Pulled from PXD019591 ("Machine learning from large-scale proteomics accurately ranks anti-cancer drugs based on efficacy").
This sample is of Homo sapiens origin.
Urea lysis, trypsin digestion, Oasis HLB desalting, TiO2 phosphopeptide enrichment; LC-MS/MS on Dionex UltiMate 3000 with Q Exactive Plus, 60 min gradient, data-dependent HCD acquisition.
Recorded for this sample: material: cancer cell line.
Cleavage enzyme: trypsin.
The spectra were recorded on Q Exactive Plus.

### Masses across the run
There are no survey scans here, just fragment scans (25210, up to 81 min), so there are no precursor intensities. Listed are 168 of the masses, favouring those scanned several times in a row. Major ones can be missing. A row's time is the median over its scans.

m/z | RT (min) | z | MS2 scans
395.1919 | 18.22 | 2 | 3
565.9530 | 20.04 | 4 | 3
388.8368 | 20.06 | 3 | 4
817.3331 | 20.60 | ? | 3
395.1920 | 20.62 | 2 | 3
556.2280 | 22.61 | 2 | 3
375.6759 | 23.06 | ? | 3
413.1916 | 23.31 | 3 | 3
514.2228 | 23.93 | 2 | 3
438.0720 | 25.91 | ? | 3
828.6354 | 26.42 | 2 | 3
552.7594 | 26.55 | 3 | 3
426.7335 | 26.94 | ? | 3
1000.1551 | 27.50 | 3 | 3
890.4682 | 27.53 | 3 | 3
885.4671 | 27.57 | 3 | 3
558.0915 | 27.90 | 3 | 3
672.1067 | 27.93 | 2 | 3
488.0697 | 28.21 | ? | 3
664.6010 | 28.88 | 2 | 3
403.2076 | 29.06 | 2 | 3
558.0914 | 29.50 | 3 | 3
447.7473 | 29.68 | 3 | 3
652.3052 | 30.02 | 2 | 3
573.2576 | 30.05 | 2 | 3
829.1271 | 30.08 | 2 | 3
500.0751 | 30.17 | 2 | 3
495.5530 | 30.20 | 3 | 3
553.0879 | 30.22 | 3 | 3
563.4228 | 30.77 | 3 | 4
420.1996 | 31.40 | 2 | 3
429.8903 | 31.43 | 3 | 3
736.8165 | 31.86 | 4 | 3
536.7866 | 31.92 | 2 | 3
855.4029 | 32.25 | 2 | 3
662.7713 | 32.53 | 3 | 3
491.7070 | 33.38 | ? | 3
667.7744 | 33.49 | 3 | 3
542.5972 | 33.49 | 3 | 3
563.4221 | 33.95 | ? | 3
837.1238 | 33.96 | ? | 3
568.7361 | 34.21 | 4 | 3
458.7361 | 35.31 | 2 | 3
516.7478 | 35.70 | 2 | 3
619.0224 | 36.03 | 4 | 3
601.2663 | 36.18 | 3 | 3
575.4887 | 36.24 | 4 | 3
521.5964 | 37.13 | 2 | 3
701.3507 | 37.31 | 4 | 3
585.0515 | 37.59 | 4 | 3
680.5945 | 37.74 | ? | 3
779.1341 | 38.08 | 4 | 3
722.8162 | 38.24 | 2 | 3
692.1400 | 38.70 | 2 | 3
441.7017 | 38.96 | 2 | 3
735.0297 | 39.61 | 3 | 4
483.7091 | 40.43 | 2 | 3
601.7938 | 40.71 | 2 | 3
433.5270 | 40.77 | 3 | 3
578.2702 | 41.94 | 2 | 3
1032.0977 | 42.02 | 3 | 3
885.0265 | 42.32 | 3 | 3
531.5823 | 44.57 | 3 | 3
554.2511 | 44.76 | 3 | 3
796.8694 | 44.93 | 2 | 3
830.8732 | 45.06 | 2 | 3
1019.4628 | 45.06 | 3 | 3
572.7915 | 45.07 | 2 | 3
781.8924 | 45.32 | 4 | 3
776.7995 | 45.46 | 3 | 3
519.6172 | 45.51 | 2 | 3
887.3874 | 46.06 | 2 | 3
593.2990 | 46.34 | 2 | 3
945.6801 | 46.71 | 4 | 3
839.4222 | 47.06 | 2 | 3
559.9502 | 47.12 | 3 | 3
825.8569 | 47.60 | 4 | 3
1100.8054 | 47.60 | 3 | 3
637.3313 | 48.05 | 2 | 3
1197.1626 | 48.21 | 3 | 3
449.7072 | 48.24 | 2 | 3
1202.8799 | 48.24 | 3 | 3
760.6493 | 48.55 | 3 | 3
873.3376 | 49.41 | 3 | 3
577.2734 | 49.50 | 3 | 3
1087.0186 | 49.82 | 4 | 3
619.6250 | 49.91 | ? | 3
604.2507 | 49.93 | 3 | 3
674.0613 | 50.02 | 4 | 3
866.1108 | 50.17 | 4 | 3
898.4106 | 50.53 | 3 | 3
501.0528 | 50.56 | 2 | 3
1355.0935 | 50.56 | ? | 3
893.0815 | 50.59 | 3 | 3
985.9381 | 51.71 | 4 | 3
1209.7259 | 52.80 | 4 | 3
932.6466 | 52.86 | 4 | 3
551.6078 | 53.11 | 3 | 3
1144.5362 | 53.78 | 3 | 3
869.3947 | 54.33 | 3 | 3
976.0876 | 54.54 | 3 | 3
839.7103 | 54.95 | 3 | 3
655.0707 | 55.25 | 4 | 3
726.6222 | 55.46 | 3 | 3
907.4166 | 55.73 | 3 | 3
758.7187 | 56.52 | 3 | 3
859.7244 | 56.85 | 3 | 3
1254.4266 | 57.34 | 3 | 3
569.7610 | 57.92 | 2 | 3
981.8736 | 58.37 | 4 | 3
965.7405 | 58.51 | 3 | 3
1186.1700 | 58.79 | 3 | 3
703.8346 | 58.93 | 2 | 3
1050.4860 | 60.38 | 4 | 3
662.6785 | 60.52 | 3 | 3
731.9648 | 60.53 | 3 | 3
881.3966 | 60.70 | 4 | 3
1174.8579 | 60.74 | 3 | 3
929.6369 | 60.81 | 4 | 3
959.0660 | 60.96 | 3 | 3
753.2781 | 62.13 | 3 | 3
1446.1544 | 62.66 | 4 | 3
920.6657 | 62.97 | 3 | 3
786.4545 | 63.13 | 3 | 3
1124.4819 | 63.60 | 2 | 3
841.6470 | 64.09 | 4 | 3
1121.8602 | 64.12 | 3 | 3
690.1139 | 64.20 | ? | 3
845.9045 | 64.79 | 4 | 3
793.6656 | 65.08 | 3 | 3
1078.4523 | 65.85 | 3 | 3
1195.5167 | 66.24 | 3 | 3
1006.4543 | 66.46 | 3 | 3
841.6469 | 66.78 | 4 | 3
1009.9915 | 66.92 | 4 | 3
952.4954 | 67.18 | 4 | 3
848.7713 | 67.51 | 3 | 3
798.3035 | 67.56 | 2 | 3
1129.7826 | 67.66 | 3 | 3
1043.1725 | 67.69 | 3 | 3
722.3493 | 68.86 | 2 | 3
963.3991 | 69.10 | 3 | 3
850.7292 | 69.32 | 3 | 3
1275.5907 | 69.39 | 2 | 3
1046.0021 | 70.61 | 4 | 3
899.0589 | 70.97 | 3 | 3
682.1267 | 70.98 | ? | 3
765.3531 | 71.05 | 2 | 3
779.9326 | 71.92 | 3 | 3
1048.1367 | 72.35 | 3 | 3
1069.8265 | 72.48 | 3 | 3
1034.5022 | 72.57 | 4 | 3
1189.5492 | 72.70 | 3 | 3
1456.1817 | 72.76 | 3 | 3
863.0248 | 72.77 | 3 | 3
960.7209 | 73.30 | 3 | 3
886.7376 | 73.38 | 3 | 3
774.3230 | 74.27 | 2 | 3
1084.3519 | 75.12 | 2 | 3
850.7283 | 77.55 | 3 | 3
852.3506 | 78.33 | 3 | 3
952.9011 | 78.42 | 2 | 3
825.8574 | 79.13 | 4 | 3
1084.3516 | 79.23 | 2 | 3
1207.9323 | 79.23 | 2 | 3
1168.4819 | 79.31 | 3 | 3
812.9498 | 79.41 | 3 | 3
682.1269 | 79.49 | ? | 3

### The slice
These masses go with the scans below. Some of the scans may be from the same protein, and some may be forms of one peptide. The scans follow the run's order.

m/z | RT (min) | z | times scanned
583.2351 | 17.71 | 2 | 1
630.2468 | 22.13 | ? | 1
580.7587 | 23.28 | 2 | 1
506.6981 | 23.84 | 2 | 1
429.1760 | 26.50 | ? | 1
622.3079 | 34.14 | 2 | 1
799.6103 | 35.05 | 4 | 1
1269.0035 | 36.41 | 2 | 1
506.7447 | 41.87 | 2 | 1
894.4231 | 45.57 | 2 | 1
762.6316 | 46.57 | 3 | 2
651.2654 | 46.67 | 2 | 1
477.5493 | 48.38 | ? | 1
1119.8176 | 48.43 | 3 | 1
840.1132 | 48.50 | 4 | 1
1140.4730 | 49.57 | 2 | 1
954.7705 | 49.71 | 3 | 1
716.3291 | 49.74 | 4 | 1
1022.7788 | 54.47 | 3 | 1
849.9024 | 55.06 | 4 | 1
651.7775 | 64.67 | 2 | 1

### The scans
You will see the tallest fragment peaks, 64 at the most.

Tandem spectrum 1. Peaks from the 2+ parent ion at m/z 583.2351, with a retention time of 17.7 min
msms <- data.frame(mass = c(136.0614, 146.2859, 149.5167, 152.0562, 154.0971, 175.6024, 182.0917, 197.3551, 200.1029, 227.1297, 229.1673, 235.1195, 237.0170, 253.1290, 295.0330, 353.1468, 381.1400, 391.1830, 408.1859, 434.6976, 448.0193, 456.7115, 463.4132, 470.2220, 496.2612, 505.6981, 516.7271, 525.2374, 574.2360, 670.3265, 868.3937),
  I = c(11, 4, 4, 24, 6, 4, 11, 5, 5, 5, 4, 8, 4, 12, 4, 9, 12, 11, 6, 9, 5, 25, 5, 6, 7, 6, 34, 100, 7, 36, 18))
Best candidate: QAS[Phospho]ESSSRPH
Estimated confidence: favoured
Other possibilities: QASESS[Phospho]SRPH, outside chance; QASES[Phospho]SSRPH, outside chance
Source protein: Uridine-cytidine kinase 2 (UCK2, Q9BZX2)
Peak labels, taking the likeliest candidate:
670.33	y6
456.71	b9-98(2+)
868.39	y8-98
253.13	y2
391.18	y7-18(2+)
182.09	b2-18
434.70	y8-98(2+)
235.12	y2-18
496.26	y4
574.24	p-18(2+)
408.19	b8-98(2+)
505.70	b9(2+)
470.22	y9-98(2+)
200.10	b2

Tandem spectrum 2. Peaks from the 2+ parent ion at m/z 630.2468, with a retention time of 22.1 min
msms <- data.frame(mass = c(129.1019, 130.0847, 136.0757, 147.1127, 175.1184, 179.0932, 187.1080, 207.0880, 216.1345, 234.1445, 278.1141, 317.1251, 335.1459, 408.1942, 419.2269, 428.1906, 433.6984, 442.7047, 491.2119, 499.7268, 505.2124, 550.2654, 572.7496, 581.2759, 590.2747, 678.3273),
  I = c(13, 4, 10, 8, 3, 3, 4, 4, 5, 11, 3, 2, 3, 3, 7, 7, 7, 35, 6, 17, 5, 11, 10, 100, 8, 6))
Best candidate: YNS[Phospho]HQMGQSK
Estimated confidence: secure
Source protein: F-box only protein 38 (FBXO38, Q6PIJ6)
Peak labels:
442.70	y8-98(2+)
499.73	y9-98(2+)
129.10	y1-18
550.27	y5
234.14	y2
136.08	immonium Y
147.11	y1
419.23	y4
678.33	y6
216.13	y2-18
130.08	y1-17
278.11	b2
408.19	y7(2+)
317.13	int(QMG)

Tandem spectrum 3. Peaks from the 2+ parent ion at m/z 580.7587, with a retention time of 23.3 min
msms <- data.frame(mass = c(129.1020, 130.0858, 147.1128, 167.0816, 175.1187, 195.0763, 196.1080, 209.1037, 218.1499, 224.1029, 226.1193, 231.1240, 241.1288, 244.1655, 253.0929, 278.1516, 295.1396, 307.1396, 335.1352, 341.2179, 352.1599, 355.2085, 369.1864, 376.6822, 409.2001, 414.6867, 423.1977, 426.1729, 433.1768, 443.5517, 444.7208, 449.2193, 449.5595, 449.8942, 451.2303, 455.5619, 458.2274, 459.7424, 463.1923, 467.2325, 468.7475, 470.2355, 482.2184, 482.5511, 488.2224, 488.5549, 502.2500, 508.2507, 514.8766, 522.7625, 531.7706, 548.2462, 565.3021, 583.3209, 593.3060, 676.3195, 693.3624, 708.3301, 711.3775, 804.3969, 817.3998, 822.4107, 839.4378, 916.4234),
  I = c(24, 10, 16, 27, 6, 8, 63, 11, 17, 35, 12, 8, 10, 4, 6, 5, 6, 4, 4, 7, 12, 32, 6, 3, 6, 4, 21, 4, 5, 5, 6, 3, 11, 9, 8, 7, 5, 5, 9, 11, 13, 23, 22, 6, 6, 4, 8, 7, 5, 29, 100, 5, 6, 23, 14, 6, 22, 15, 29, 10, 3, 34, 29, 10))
Best candidate: GS[Phospho]PQQIDHAK
Estimated confidence: secure
Source protein: Far upstream element-binding protein 2 (KHSRP, Q92945)
Peak labels:
531.77	p-98(2+)
224.10	b3-98
822.41	y7-17
355.21	y3
839.44	y7
711.38	y6
129.10	y1-18
583.32	y5
470.24	y4
693.36	y6-18
423.20	b8-98(2+)
218.15	y2
147.11	y1
708.33	b7-98
593.31	b6-98
468.75	y8(2+)
226.12	int(PQ)
352.16	b4-98
209.10	int(HA)
130.09	y1-17
916.42	b9-98
253.09	int(DH)
459.74	y8-18(2+)

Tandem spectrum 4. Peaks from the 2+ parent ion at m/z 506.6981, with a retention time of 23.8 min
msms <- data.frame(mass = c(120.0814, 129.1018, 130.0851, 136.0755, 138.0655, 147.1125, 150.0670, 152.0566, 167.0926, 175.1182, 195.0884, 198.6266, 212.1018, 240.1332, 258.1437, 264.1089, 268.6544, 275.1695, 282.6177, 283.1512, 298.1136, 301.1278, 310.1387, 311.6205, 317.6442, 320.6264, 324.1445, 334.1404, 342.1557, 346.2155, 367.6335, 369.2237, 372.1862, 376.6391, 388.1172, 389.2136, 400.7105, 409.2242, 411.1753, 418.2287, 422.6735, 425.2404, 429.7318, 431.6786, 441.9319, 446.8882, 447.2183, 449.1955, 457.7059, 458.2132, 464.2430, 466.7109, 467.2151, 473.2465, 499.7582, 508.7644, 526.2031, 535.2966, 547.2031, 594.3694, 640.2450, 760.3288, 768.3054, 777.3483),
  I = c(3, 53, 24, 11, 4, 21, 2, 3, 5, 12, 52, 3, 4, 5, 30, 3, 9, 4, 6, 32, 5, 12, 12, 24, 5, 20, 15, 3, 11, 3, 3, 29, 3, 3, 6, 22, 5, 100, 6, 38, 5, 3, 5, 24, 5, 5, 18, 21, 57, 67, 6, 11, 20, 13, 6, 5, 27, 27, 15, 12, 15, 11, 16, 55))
Best candidate: HGFS[Phospho]DNQK
Estimated confidence: secure
Source protein: PEST proteolytic signal-containing nuclear protein (PCNP, Q8WW12)
Peak labels:
457.71	p-98(2+)
777.35	y7-98
129.10	y1-18
195.09	b2
258.14	y2-17
526.20	b5-98
130.09	y1-17
389.21	y3
147.11	y1
320.63	b6-98(2+)
768.31	b7-98
640.25	b6-98
324.14	b3-18
342.16	b3
411.18	b4-98
167.09	a2
275.17	y2
120.08	immonium F
372.19	y3-17

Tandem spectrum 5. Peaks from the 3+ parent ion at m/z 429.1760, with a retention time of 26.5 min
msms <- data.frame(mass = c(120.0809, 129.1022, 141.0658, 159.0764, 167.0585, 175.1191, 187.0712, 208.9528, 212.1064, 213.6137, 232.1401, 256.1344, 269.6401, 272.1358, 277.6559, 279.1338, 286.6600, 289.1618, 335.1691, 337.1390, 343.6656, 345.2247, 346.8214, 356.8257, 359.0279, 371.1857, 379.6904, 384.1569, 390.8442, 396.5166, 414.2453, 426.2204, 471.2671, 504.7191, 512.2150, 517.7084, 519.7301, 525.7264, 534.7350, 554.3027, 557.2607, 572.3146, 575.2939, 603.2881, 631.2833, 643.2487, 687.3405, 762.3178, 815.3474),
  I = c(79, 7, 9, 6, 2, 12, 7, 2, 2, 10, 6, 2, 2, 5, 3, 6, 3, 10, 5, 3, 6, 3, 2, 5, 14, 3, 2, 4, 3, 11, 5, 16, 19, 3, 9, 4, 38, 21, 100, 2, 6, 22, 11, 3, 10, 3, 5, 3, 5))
Best candidate: FS[Phospho]REEMHNR
Estimated confidence: secure
Source protein: Raftlin (RFTN1, Q14699)
Peak labels:
120.08	immonium F
426.22	y3
175.12	y1
396.52	p-98(3+)
213.61	y3(2+)
289.16	y2
631.28	b5-98
557.26	y4
279.13	y4(2+)
815.35	y6
272.14	y2-17
762.32	b6-98

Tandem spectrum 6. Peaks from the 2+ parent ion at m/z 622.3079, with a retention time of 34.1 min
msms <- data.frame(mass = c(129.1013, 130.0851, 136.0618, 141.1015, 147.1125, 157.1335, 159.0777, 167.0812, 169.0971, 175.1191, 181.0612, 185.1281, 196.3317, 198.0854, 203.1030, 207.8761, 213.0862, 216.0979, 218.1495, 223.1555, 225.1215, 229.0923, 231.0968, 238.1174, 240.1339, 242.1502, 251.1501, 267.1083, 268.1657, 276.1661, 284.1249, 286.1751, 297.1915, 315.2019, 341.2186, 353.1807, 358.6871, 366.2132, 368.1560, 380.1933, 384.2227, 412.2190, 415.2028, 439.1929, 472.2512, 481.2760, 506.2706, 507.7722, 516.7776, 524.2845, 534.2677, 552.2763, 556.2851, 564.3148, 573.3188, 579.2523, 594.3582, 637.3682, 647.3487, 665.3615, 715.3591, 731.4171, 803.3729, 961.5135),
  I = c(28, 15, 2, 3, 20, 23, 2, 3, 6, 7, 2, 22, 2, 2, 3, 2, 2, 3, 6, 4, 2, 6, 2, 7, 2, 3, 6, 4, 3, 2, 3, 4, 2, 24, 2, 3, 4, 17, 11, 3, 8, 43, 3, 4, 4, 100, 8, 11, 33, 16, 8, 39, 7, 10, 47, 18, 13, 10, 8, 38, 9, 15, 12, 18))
Best candidate: IATEHIPS[Phospho]PAK
Estimated confidence: secure
Source protein: Hydroxymethylglutaryl-CoA synthase, cytoplasmic (HMGCS1, Q01581)
Peak labels:
481.28	y5-98
573.32	p-98(2+)
552.28	b5
665.36	b6
516.78	y10-98(2+)
129.10	y1-18
315.20	y3
157.13	a2
185.13	b2
147.11	y1
579.25	y5
961.51	y9-98
366.21	y7-98(2+)
524.28	a5
731.42	y7-98
130.09	y1-17
594.36	y6-98
368.16	int(TEH)
637.37	a6
384.22	y4-98
647.35	b6-18
534.27	b5-18
169.10	int(PA)
218.15	y2
251.15	int(HI)
286.18	b3
267.11	int(EH)
439.19	int(ATEH)
223.16	int(HI-28)
268.17	b3-18
415.20	y7(2+)
203.10	int(TE-28)
380.19	int(EHI)
141.10	int(PA-28)
297.19	y3-18
231.10	int(TE)
213.09	int(TE-18)

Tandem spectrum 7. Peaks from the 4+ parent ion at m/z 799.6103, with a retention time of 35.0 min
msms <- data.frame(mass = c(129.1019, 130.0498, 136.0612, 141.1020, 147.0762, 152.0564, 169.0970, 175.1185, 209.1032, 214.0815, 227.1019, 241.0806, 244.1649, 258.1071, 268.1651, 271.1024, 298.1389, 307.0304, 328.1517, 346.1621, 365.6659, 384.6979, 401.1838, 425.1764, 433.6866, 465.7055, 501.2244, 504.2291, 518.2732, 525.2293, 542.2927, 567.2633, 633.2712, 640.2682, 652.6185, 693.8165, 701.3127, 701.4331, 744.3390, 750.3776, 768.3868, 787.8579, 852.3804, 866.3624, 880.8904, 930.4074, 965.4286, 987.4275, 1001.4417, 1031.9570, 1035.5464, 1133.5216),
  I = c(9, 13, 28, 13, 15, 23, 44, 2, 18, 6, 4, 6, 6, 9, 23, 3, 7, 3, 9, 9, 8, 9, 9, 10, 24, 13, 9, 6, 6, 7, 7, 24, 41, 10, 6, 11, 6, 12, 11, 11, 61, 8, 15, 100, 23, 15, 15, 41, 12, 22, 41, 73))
Best candidate: AHHSAEPAEAGKAETSEGSGSAPAVPEASAS[Phospho]PK
Estimated confidence: favoured
Other possibilities: AHHSAEPAEAGKAETSEGSGSAPAVPEAS[Phospho]ASPK, outside chance
Source protein: Methyl-CpG-binding protein 2 (MECP2, P51608)
Peak labels, taking the likeliest candidate:
866.36	y8
1133.52	y11
768.39	y8-98
169.10	int(PA)
633.27	b6
987.43	b21-18(2+)
1035.55	y11-98
567.26	y11(2+)
433.69	y8(2+)
880.89	b18(2+)
268.17	int(PAV)
1031.96	b22(2+)
209.10	b2
930.41	b9
852.38	b17(2+)
965.43	y9
141.10	int(PA-28)
465.71	b9(2+)
1001.44	b10
693.82	b14(2+)
744.34	b15(2+)
640.27	y6
425.18	y8-17(2+)
401.18	b8(2+)
384.70	y8-98(2+)
129.10	y1-18
501.22	b10(2+)
328.15	b3-18
346.16	b3
258.11	int(EAG)
365.67	b7(2+)
787.86	b16(2+)
298.14	int(AEP)
542.29	y6-98
504.23	b5
518.27	y11-98(2+)
244.16	y2
227.10	int(EP)

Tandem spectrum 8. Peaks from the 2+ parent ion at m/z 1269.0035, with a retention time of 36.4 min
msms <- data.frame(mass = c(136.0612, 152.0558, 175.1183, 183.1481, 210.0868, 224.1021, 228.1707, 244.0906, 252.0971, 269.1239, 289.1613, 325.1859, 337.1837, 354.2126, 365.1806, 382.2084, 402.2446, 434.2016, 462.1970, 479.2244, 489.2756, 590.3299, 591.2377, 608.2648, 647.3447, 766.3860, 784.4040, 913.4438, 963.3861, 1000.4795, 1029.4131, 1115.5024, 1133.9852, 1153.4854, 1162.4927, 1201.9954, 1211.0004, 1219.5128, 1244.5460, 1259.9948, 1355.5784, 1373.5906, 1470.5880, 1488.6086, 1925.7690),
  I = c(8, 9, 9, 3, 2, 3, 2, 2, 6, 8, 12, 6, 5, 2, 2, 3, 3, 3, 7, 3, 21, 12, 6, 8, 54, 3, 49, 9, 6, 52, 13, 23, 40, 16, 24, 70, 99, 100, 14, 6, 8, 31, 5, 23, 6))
Best candidate: NGPLNES[Phospho]QEDEEDSEHGTSLNR
Estimated confidence: secure
Source protein: Serine/threonine-protein kinase TAO3 (TAOK3, Q9H2K8)
Peak labels:
647.34	y6
1000.48	y9
784.40	y7
1373.59	y12
1115.50	y10
1488.61	y13
489.28	y4
1244.55	y11
1029.41	y18-98(2+)
590.33	y5
289.16	y2
175.12	y1
913.44	y8
1355.58	y12-18
608.26	b6-17
269.12	b3
1259.99	p-18(2+)
325.19	int(PLN)
252.10	b3-17
479.22	b5-17
766.39	y7-18
402.24	y3
382.21	b4
365.18	b4-17
354.21	a4
244.09	int(NE)

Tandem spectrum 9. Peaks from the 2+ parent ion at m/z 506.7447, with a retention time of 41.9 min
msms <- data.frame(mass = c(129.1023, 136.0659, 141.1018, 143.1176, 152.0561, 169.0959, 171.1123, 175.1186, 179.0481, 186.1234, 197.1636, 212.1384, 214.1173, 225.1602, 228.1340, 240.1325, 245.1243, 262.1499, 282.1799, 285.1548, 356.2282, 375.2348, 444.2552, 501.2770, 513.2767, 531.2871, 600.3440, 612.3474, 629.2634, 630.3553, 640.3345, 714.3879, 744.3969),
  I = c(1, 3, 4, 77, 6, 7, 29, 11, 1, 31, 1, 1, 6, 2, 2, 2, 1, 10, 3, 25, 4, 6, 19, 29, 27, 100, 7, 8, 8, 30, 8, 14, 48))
Best candidate: GLNVSS[Phospho]ISR
Estimated confidence: probable
Other possibilities: GLNVS[Phospho]SISR, outside chance
Source protein: SAP domain-containing ribonucleoprotein (SARNP, P82979)
Peak labels, taking the likeliest candidate:
531.29	y5-98
143.12	a2
744.40	y7-98
186.12	int(NV-28)
630.36	y6-98
171.11	b2
285.15	b3
444.26	y4-98
175.12	y1
262.15	y2
629.26	y5
375.23	y3
214.12	int(NV)
228.13	int(LN)
245.12	y2-17

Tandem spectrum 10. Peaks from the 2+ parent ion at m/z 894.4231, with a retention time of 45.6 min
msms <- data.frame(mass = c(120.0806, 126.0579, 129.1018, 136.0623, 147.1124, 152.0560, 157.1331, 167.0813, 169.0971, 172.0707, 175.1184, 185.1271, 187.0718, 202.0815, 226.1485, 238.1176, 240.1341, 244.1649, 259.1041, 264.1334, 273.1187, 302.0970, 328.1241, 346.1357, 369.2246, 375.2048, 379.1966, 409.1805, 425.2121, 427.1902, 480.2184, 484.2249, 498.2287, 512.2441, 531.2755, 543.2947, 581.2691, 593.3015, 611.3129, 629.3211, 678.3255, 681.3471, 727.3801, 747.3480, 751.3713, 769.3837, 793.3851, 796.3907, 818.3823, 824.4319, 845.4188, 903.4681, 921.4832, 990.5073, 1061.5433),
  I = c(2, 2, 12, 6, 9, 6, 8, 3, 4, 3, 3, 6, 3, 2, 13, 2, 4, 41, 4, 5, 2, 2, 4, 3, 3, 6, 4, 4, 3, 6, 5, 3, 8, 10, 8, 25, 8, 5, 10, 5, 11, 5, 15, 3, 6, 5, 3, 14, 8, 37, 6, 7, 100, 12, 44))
Best candidate: ALSGGGSVAS[Phospho]PPPSPAMPK
Estimated confidence: secure
Source protein: GRB10-interacting GYF protein 1 (GIGYF1, O75420)
Peak labels:
921.48	y9
1061.54	y11-98
244.16	y2
824.43	y8
543.29	y5
727.38	y7
129.10	y1-18
990.51	y10-98
611.31	b8-18
512.24	b7-18
147.11	y1
531.28	y11-98(2+)
157.13	a2
903.47	y9-18
375.20	y3
185.13	b2
769.38	b10-98
629.32	b8
681.35	y15-98(2+)
379.20	int(PPPS)
169.10	int(PA)
259.10	int(SGGG)
425.21	b6-18
484.22	int(PSPAM)
172.07	int(GGG)
202.08	int(SGG)

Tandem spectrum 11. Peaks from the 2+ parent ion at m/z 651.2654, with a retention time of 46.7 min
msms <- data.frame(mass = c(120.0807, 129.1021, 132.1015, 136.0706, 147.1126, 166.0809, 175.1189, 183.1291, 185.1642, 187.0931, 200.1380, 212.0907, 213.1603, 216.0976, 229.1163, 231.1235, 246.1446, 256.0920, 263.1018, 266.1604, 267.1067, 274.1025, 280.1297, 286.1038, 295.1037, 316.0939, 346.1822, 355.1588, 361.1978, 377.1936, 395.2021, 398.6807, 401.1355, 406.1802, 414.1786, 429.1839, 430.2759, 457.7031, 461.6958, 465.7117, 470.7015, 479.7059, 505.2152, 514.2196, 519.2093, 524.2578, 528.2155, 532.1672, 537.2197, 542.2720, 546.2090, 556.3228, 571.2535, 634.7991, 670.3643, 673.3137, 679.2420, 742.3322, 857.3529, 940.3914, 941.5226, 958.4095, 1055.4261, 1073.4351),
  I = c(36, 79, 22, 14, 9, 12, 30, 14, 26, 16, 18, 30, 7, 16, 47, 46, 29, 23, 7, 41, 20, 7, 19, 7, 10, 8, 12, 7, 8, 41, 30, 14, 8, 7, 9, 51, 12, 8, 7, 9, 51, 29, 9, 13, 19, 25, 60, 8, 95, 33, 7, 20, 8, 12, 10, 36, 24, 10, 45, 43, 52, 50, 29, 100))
Best candidate: KHEFMS[Phospho]DTNL
Estimated confidence: secure
Source protein: Dedicator of cytokinesis protein 2 (DOCK2, Q92608)
Peak labels:
429.18	b7-98(2+)
958.41	b8-98
229.12	y2-17
857.35	b7-98
377.19	b3-18
266.16	b2
120.08	immonium F
673.31	b5
542.27	b4
395.20	b3
479.71	b8-98(2+)
246.14	y2
524.26	b4-18
132.10	y1
742.33	b6-98
414.18	int(HEF)

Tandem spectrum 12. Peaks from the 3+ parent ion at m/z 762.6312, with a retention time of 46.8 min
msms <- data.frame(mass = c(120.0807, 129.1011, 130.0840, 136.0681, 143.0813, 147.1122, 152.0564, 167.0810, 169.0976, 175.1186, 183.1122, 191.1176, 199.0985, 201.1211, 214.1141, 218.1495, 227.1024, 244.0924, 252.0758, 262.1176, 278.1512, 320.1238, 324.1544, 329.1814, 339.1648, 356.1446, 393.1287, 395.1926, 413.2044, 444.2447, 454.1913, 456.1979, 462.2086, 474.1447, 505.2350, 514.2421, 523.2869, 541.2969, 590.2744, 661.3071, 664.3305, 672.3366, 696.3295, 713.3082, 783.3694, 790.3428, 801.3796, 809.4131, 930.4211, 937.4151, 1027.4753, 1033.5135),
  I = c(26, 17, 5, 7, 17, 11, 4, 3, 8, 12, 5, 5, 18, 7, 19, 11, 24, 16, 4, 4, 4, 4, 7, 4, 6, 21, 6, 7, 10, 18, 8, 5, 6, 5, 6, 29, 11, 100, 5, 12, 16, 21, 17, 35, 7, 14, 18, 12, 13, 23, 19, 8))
Best candidate: AAAFNEDEDS[Phospho]EPEEMPPEAK
Estimated confidence: probable
Source protein: PEST proteolytic signal-containing nuclear protein (PCNP, Q8WW12)
Peak labels:
541.30	y5
514.24	y9(2+)
120.08	immonium F
227.10	int(EP)
672.34	y6
356.14	int(EPE)
1027.48	y9
214.11	y4-17(2+)
801.38	y7
444.24	y4
143.08	b2
129.10	y1-18
244.09	int(NE)
930.42	y8
147.11	y1
523.29	y5-18
218.15	y2
783.37	y7-18
324.15	int(PPE)
201.12	y2-17
395.19	int(PPEA)
505.24	y9-18(2+)
130.08	y1-17
262.12	int(FN)
329.18	y3-18

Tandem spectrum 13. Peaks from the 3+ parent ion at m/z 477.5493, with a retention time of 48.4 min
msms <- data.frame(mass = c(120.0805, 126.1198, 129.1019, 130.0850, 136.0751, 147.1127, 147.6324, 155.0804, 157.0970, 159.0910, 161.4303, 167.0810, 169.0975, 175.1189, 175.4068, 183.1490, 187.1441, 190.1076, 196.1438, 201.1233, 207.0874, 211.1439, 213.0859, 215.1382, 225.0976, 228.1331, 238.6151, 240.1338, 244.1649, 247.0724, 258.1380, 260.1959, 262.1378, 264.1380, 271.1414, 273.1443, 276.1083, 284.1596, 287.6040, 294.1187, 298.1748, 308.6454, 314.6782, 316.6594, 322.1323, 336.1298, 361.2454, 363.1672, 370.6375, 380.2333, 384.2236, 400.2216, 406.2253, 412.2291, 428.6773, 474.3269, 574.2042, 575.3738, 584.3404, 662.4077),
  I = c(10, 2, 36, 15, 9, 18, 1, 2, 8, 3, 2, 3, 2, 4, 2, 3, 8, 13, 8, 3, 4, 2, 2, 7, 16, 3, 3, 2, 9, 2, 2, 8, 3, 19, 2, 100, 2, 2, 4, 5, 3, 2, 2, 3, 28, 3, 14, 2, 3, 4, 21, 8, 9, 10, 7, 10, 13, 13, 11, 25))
Best candidate: HSS[Phospho]IS[Phospho]PSTLTLK
Estimated confidence: probable
Other possibilities: HS[Phospho]SIS[Phospho]PSTLTLK, outside chance
Source protein: Cyclin-dependent kinase 13 (CDK13, Q14004)
Peak labels, taking the likeliest candidate:
129.10	y1-18
662.41	y6
147.11	y1
225.10	b2
130.09	y1-17
361.25	y3
574.20	b5-98
575.37	y5
474.33	y4
260.20	y2
294.12	b3-98
380.23	y7(2+)
287.60	b5-98(2+)
207.09	b2-18
336.13	b6-98(2+)

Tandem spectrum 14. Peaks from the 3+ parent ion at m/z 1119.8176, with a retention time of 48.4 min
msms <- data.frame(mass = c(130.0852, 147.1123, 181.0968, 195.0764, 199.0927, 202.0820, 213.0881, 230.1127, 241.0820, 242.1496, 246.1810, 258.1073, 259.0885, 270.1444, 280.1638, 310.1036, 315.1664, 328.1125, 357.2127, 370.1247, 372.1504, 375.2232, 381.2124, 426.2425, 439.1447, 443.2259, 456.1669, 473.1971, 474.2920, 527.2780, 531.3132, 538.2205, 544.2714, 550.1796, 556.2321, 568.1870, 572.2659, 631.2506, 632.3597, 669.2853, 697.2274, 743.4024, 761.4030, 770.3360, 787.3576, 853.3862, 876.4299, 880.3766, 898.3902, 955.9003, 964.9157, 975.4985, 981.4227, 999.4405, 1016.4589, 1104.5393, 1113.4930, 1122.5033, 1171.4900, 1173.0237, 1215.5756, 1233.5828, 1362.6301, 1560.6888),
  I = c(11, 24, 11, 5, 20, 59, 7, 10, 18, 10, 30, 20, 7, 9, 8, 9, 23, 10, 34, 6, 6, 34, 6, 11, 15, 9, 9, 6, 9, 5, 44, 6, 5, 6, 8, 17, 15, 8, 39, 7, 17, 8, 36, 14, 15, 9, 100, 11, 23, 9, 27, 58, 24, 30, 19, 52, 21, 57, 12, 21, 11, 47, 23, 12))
Best candidate: SNIQENTQTPTVQEES[Phospho]EEEEVDETGVEVK
Estimated confidence: favoured
Other possibilities: SNIQENTQTPT[Phospho]VQEESEEEEVDETGVEVK, outside chance
Source protein: Nascent polypeptide-associated complex subunit alpha (NACA, Q13765)
Peak labels, taking the likeliest candidate:
876.43	y8
202.08	b2
975.50	y9
1122.50	y20-98(2+)
1104.54	y10
1233.58	y11
531.31	y5
632.36	y6
761.40	y7
375.22	y3
357.21	y3-18
999.44	b9-17
246.18	y2
147.11	y1
1362.63	y12
898.39	b8-17
315.17	b3
1173.02	y21-98(2+)
258.11	int(QE)
1016.46	b9
787.36	b7
572.27	b5
770.34	b7-17
1560.69	y14-98
1171.49	y20(2+)
1215.58	y11-18
130.09	y1-17
242.15	int(IQ)
230.11	int(TQ)
443.23	b4
474.29	y4
669.29	b6-17
372.15	int(QEN)
473.20	int(QENT)
544.27	a5

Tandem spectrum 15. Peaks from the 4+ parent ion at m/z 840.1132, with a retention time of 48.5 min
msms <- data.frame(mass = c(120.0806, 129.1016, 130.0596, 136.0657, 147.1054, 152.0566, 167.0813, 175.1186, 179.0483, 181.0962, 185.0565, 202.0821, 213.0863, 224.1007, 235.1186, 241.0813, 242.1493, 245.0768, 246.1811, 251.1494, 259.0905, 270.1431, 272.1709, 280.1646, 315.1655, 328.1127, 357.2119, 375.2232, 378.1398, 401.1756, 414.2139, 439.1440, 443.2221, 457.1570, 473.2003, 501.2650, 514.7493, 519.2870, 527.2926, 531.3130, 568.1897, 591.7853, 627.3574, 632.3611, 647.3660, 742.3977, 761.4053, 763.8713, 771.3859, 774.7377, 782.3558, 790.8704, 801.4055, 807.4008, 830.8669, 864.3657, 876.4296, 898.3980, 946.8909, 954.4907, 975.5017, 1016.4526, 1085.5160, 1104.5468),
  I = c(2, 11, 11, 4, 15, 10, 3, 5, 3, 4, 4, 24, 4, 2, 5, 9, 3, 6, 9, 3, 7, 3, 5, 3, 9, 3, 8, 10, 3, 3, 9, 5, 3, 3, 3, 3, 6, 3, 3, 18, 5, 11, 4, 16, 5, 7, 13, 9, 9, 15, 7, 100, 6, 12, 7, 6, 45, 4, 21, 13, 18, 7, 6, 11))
Best candidate: SNIQENTQTPTVQEES[Phospho]EEEEVDETGVEVK
Estimated confidence: uncertain
Other possibilities: SNIQENTQTPT[Phospho]VQEESEEEEVDETGVEVK, outside chance; SNIQENTQT[Phospho]PTVQEESEEEEVDETGVEVK, outside chance
Source protein: Nascent polypeptide-associated complex subunit alpha (NACA, Q13765)
Peak labels, taking the likeliest candidate:
876.43	y8
202.08	b2
975.50	y9
531.31	y5
632.36	y6
761.41	y7
129.10	y1-18
1104.55	y10
375.22	y3
246.18	y2
315.17	b3
357.21	y3-18
185.06	b2-17
443.22	b4
473.20	int(QENT)

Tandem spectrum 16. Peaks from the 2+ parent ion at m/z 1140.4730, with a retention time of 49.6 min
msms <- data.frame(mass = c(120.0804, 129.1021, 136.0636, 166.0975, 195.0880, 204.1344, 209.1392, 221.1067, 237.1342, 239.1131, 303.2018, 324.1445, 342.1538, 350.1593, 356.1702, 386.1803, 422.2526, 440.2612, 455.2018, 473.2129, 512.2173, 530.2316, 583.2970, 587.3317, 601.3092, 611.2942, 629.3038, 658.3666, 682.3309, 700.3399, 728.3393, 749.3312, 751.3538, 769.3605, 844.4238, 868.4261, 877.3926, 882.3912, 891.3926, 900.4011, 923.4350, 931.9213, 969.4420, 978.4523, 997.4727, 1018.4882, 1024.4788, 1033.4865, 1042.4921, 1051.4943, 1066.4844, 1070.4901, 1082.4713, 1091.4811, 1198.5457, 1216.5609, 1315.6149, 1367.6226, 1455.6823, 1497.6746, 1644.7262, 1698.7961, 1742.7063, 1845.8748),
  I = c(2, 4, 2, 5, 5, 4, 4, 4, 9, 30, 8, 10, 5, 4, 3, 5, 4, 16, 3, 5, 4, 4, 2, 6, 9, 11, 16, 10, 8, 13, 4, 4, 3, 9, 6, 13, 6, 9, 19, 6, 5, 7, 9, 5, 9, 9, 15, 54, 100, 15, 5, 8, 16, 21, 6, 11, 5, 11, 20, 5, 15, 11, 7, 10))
Best candidate: HTFSGVAS[Phospho]VES[Phospho]SSGEAFHVGK
Estimated confidence: probable
Source protein: Alpha-2-HS-glycoprotein (AHSG, P12763, Bos taurus), a common contaminant
Peak labels:
239.11	b2
1091.48	p-98(2+)
629.30	b6
440.26	y4
700.34	b7
868.43	b9-98
1216.56	y12-98
611.29	b6-18
658.37	y6
769.36	b8-98
997.47	b10-98
601.31	a6
1018.49	y10
682.33	b7-18
303.20	y3
1742.71	b17-98
587.33	y5
844.42	y8
1315.61	y13-98
386.18	b3
473.21	b4
512.22	b5-18
530.23	b5
129.10	y1-18
422.25	y4-18
204.13	y2
221.11	b2-18
455.20	b4-18
356.17	int(AFH)
120.08	immonium F

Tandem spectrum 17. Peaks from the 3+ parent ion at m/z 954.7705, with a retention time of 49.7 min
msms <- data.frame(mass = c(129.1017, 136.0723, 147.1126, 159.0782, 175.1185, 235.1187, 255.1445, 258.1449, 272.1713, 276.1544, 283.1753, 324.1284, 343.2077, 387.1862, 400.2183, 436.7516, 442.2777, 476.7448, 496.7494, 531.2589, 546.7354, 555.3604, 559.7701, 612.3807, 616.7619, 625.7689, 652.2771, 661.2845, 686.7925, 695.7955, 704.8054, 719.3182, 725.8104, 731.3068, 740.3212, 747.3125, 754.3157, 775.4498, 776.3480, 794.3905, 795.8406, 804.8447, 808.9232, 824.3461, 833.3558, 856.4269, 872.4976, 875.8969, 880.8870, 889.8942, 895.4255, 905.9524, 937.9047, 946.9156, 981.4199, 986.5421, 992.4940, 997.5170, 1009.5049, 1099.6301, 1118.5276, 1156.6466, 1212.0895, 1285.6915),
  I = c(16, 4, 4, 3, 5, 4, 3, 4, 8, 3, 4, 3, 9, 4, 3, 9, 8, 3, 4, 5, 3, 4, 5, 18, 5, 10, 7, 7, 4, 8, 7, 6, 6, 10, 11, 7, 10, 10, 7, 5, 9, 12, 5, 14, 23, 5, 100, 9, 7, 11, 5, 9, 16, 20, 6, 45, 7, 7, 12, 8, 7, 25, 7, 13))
Best candidate: TGS[Phospho]GGPGNHPHGPDASAEGLNPYGLVAPR
Estimated confidence: probable
Other possibilities: T[Phospho]GSGGPGNHPHGPDASAEGLNPYGLVAPR, outside chance
Source protein: Fermitin family homolog 3 (FERMT3, Q86UX7)
Peak labels, taking the likeliest candidate:
872.50	y8
986.54	y9
1156.65	y11
833.36	b19-98(2+)
946.92	b21-98(2+)
612.38	y6
1285.69	y12
804.84	b18-98(2+)
1009.50	y20(2+)
889.89	b20-98(2+)
740.32	b17-98(2+)
625.77	b14-98(2+)
775.45	y7
436.75	y8(2+)
343.21	y3
272.17	y2
1099.63	y10
442.28	y4
661.28	b15-98(2+)
747.31	b9-98
1212.09	y24(2+)
704.81	b16-98(2+)
981.42	b11-98
175.12	y1
555.36	y5
235.12	int(HP)
159.08	b2
255.14	y2-17

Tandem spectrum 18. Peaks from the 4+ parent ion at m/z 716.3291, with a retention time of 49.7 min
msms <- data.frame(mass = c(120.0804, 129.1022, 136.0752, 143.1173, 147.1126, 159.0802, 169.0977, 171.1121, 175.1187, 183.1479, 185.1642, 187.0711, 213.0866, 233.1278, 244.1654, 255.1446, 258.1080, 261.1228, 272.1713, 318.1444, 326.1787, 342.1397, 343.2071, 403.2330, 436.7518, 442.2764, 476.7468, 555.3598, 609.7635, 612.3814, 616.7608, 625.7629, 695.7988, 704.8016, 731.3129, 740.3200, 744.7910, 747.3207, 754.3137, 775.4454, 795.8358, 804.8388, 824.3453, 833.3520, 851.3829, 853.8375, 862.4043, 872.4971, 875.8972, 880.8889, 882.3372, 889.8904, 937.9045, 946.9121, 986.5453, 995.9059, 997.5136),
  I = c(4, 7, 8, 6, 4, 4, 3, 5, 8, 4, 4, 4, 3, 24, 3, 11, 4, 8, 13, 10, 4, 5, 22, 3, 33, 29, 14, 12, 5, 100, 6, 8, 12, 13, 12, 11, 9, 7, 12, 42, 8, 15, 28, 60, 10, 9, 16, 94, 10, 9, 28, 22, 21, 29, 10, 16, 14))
The same neutral mass as scan 17, at another charge and at about the same time. Recurring here: that scan's y3, y4, y5, y6, y7, y8, y8(2+) and y9.
Best candidate: TGS[Phospho]GGPGNHPHGPDASAEGLNPYGLVAPR
Estimated confidence: probable
Other possibilities: T[Phospho]GSGGPGNHPHGPDASAEGLNPYGLVAPR, outside chance
Source protein: Fermitin family homolog 3 (FERMT3, Q86UX7)
Peak labels, taking the likeliest candidate:
612.38	y6
872.50	y8
833.35	b19-98(2+)
775.45	y7
436.75	y8(2+)
946.91	b21-98(2+)
442.28	y4
882.34	b19(2+)
233.13	int(PY-28)
343.21	y3
889.89	b20-98(2+)
995.91	b21(2+)
804.84	b18-98(2+)
272.17	y2
704.80	b16-98(2+)
555.36	y5
740.32	b17-98(2+)
255.14	y2-17
986.55	y9
318.14	int(PYG)
744.79	b16-18(2+)
853.84	b18(2+)
261.12	int(PY)
136.08	immonium Y
625.76	b14-98(2+)
175.12	y1
747.32	b9-98
143.12	int(GL-28)
342.14	b5-98
171.11	int(GL)
326.18	y3-17
187.07	int(DA)
258.11	int(AEG)
169.10	int(AP)
213.09	int(PD)

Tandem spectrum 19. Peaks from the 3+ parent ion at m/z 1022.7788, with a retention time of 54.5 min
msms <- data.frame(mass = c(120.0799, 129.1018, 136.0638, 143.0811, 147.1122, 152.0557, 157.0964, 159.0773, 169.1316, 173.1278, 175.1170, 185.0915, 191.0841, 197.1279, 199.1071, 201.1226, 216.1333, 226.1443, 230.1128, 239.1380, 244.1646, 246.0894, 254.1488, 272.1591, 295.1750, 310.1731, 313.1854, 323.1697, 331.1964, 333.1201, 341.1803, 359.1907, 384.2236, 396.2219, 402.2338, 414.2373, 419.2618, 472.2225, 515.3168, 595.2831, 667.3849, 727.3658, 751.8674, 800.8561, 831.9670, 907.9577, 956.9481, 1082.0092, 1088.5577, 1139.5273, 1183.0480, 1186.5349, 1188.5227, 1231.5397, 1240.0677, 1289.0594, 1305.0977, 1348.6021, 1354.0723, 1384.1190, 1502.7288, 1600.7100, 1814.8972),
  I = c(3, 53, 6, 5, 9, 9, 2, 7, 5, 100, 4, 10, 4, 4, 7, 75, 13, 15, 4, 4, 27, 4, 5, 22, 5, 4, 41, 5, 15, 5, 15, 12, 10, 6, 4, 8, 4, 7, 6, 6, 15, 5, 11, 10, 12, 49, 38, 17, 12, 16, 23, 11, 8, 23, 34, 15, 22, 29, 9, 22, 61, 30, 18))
Best candidate: SLASMNSDC[Carbamidomethyl]STPSKPTSES[Phospho]FDLELASPK
Estimated confidence: favoured
Other possibilities: SLASMNSDC[Carbamidomethyl]STPSKPTSESFDLELAS[Phospho]PK, outside chance
Source protein: Dedicator of cytokinesis protein 2 (DOCK2, Q92608)
Peak labels, taking the likeliest candidate:
173.13	a2
201.12	b2
1502.73	y14-98
129.10	y1-18
907.96	y17-98(2+)
313.19	y3-18
956.95	y17(2+)
1240.07	y23-98(2+)
1600.71	y14
244.16	y2
1183.05	y22-98(2+)
272.16	b3
1814.90	y17-98
1082.01	y20-98(2+)
1139.53	y21-98(2+)
331.20	y3
341.18	b4-18
1289.06	y23(2+)
216.13	int(SK)
1088.56	y10-98
359.19	b4
1186.53	y10
751.87	y14-98(2+)
384.22	y4-18
800.86	y14(2+)
185.09	int(PS)
147.11	y1
1188.52	y21(2+)
159.08	int(AS)
199.11	int(TP)
472.22	b5-18
515.32	y5
254.15	b3-18
333.12	int(SMN)
402.23	y4
246.09	int(MN)
120.08	immonium F
157.10	y3-18(2+)

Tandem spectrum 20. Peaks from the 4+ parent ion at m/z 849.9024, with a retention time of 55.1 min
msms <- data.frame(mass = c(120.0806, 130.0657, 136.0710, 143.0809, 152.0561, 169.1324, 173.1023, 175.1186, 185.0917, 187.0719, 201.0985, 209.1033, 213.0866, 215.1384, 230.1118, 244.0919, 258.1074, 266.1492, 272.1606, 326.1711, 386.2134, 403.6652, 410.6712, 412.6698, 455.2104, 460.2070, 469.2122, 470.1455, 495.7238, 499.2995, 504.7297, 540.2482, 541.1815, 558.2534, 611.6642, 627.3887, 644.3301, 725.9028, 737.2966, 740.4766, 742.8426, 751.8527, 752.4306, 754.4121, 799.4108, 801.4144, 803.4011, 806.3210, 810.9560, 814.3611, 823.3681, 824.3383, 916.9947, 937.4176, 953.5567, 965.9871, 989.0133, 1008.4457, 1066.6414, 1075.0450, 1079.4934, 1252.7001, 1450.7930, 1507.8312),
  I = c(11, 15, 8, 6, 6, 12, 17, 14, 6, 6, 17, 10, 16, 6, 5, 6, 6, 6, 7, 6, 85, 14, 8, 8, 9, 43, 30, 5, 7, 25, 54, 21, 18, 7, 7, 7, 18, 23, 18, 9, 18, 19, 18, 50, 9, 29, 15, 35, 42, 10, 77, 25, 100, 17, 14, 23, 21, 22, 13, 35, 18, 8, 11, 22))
Best candidate: AHC[Carbamidomethyl]GDPVSLAAAGDGSPDIGPTGELS[Phospho]GSLKIPNR
Estimated confidence: favoured
Other possibilities: AHC[Carbamidomethyl]GDPVSLAAAGDGSPDIGPTGELSGS[Phospho]LKIPNR, outside chance
Source protein: FYVE, RhoGEF and PH domain-containing protein 3 (FGD3, Q5JSP0)
Peak labels, taking the likeliest candidate:
916.99	y18-98(2+)
386.21	y3
504.73	b10(2+)
754.41	y15-98(2+)
460.21	b9-18(2+)
810.96	y16-98(2+)
1075.05	y22-98(2+)
806.32	b8-18
469.21	b9(2+)
824.34	b8
499.30	y4
965.99	y18(2+)
725.90	y14-98(2+)
1008.45	b10
1507.83	y15-98
989.01	y20-98(2+)
540.25	b11(2+)
644.33	y18(3+)
737.30	b7
541.18	b5
1079.49	b11
937.42	b9
213.09	int(DP)
803.40	y15(2+)
953.56	y9-98
175.12	y1
403.67	b8-18(2+)
1066.64	y10-98
1450.79	y14-98
209.10	b2
740.48	y6
412.67	b8(2+)
1252.70	y12-98
495.72	b10-18(2+)
272.16	int(SLA)
627.39	y5
185.09	int(SP)
244.09	int(AGD)
187.07	int(GE)
326.17	int(PDI)
143.08	int(AA)
470.15	int(HC[Carbamidomethyl]GD)

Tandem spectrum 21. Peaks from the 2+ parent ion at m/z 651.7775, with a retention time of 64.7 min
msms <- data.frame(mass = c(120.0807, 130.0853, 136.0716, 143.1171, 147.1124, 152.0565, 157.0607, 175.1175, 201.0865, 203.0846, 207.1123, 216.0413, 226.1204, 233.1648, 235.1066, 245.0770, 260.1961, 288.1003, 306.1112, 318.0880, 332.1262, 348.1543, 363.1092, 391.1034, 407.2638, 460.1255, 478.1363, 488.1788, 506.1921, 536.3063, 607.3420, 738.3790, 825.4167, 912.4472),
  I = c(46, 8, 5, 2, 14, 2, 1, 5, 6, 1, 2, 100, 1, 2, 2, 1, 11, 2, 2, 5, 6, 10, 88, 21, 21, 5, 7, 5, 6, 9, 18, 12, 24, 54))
Best candidate: Y[Phospho]FSSMAEFLK
Estimated confidence: secure
Source protein: U4/U6 small nuclear ribonucleoprotein Prp31 (PRPF31, Q8WWY3)
Peak labels:
216.04	a1
363.11	a2
912.45	y8
120.08	immonium F
825.42	y7
407.26	y3
391.10	b2
607.34	y5
147.11	y1
738.38	y6
260.20	y2
348.15	int(AEF)
536.31	y4
130.09	y1-17
478.14	b3
201.09	int(AE)
332.13	int(MAE)
460.13	b3-18
306.11	int(SSM)
288.10	int(SSM-18)
235.11	int(FS)
207.11	int(FS-28)
203.08	int(MA)

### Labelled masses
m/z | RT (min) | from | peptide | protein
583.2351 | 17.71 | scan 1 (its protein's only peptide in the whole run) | QAS[Phospho]ESSSRPH (site uncertain) | UCK2 (rests on one peptide)
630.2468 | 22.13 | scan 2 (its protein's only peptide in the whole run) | YNS[Phospho]HQMGQSK | FBXO38 (rests on one peptide)
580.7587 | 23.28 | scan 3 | GS[Phospho]PQQIDHAK | KHSRP
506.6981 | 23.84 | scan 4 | HGFS[Phospho]DNQK | PCNP
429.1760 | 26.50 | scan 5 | FS[Phospho]REEMHNR | RFTN1
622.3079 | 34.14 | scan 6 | IATEHIPS[Phospho]PAK | HMGCS1
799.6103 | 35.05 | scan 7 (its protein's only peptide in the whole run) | AHHSAEPAEAGKAETSEGSGSAPAVPEASAS[Phospho]PK (site uncertain) | MECP2 (rests on one peptide)
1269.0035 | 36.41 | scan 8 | NGPLNES[Phospho]QEDEEDSEHGTSLNR | TAOK3
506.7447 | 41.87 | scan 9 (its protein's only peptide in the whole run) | GLNVSS[Phospho]ISR (site uncertain) | SARNP (rests on one peptide)
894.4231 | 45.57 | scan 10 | ALSGGGSVAS[Phospho]PPPSPAMPK | GIGYF1
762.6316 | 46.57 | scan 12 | AAAFNEDEDS[Phospho]EPEEMPPEAK | PCNP
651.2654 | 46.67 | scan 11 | KHEFMS[Phospho]DTNL | DOCK2
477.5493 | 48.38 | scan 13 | HSS[Phospho]IS[Phospho]PSTLTLK (site uncertain) | CDK13
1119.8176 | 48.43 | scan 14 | SNIQENTQTPTVQEES[Phospho]EEEEVDETGVEVK (site uncertain) | NACA
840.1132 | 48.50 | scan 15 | SNIQENTQTPTVQEES[Phospho]EEEEVDETGVEVK (site uncertain) | NACA
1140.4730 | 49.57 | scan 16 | HTFSGVAS[Phospho]VES[Phospho]SSGEAFHVGK | AHSG of Bos taurus, a contaminant
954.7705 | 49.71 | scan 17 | TGS[Phospho]GGPGNHPHGPDASAEGLNPYGLVAPR (site uncertain) | FERMT3
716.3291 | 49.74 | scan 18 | TGS[Phospho]GGPGNHPHGPDASAEGLNPYGLVAPR (site uncertain) | FERMT3
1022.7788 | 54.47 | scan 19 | SLASMNSDC[Carbamidomethyl]STPSKPTSES[Phospho]FDLELASPK (site uncertain) | DOCK2
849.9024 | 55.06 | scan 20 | AHC[Carbamidomethyl]GDPVSLAAAGDGSPDIGPTGELS[Phospho]GSLKIPNR (site uncertain) | FGD3
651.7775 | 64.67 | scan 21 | Y[Phospho]FSSMAEFLK | PRPF31

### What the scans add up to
- Scans 4 and 12: 2 peptides of PEST proteolytic signal-containing nuclear protein (PCNP, Q8WW12). These scans cover residues 110-129 and 153-160 of its 178 residues.
- Scans 11 and 19: 2 peptides of Dedicator of cytokinesis protein 2 (DOCK2, Q92608). These scans cover residues 1647-1674 and 1726-1735 of its 1830 residues.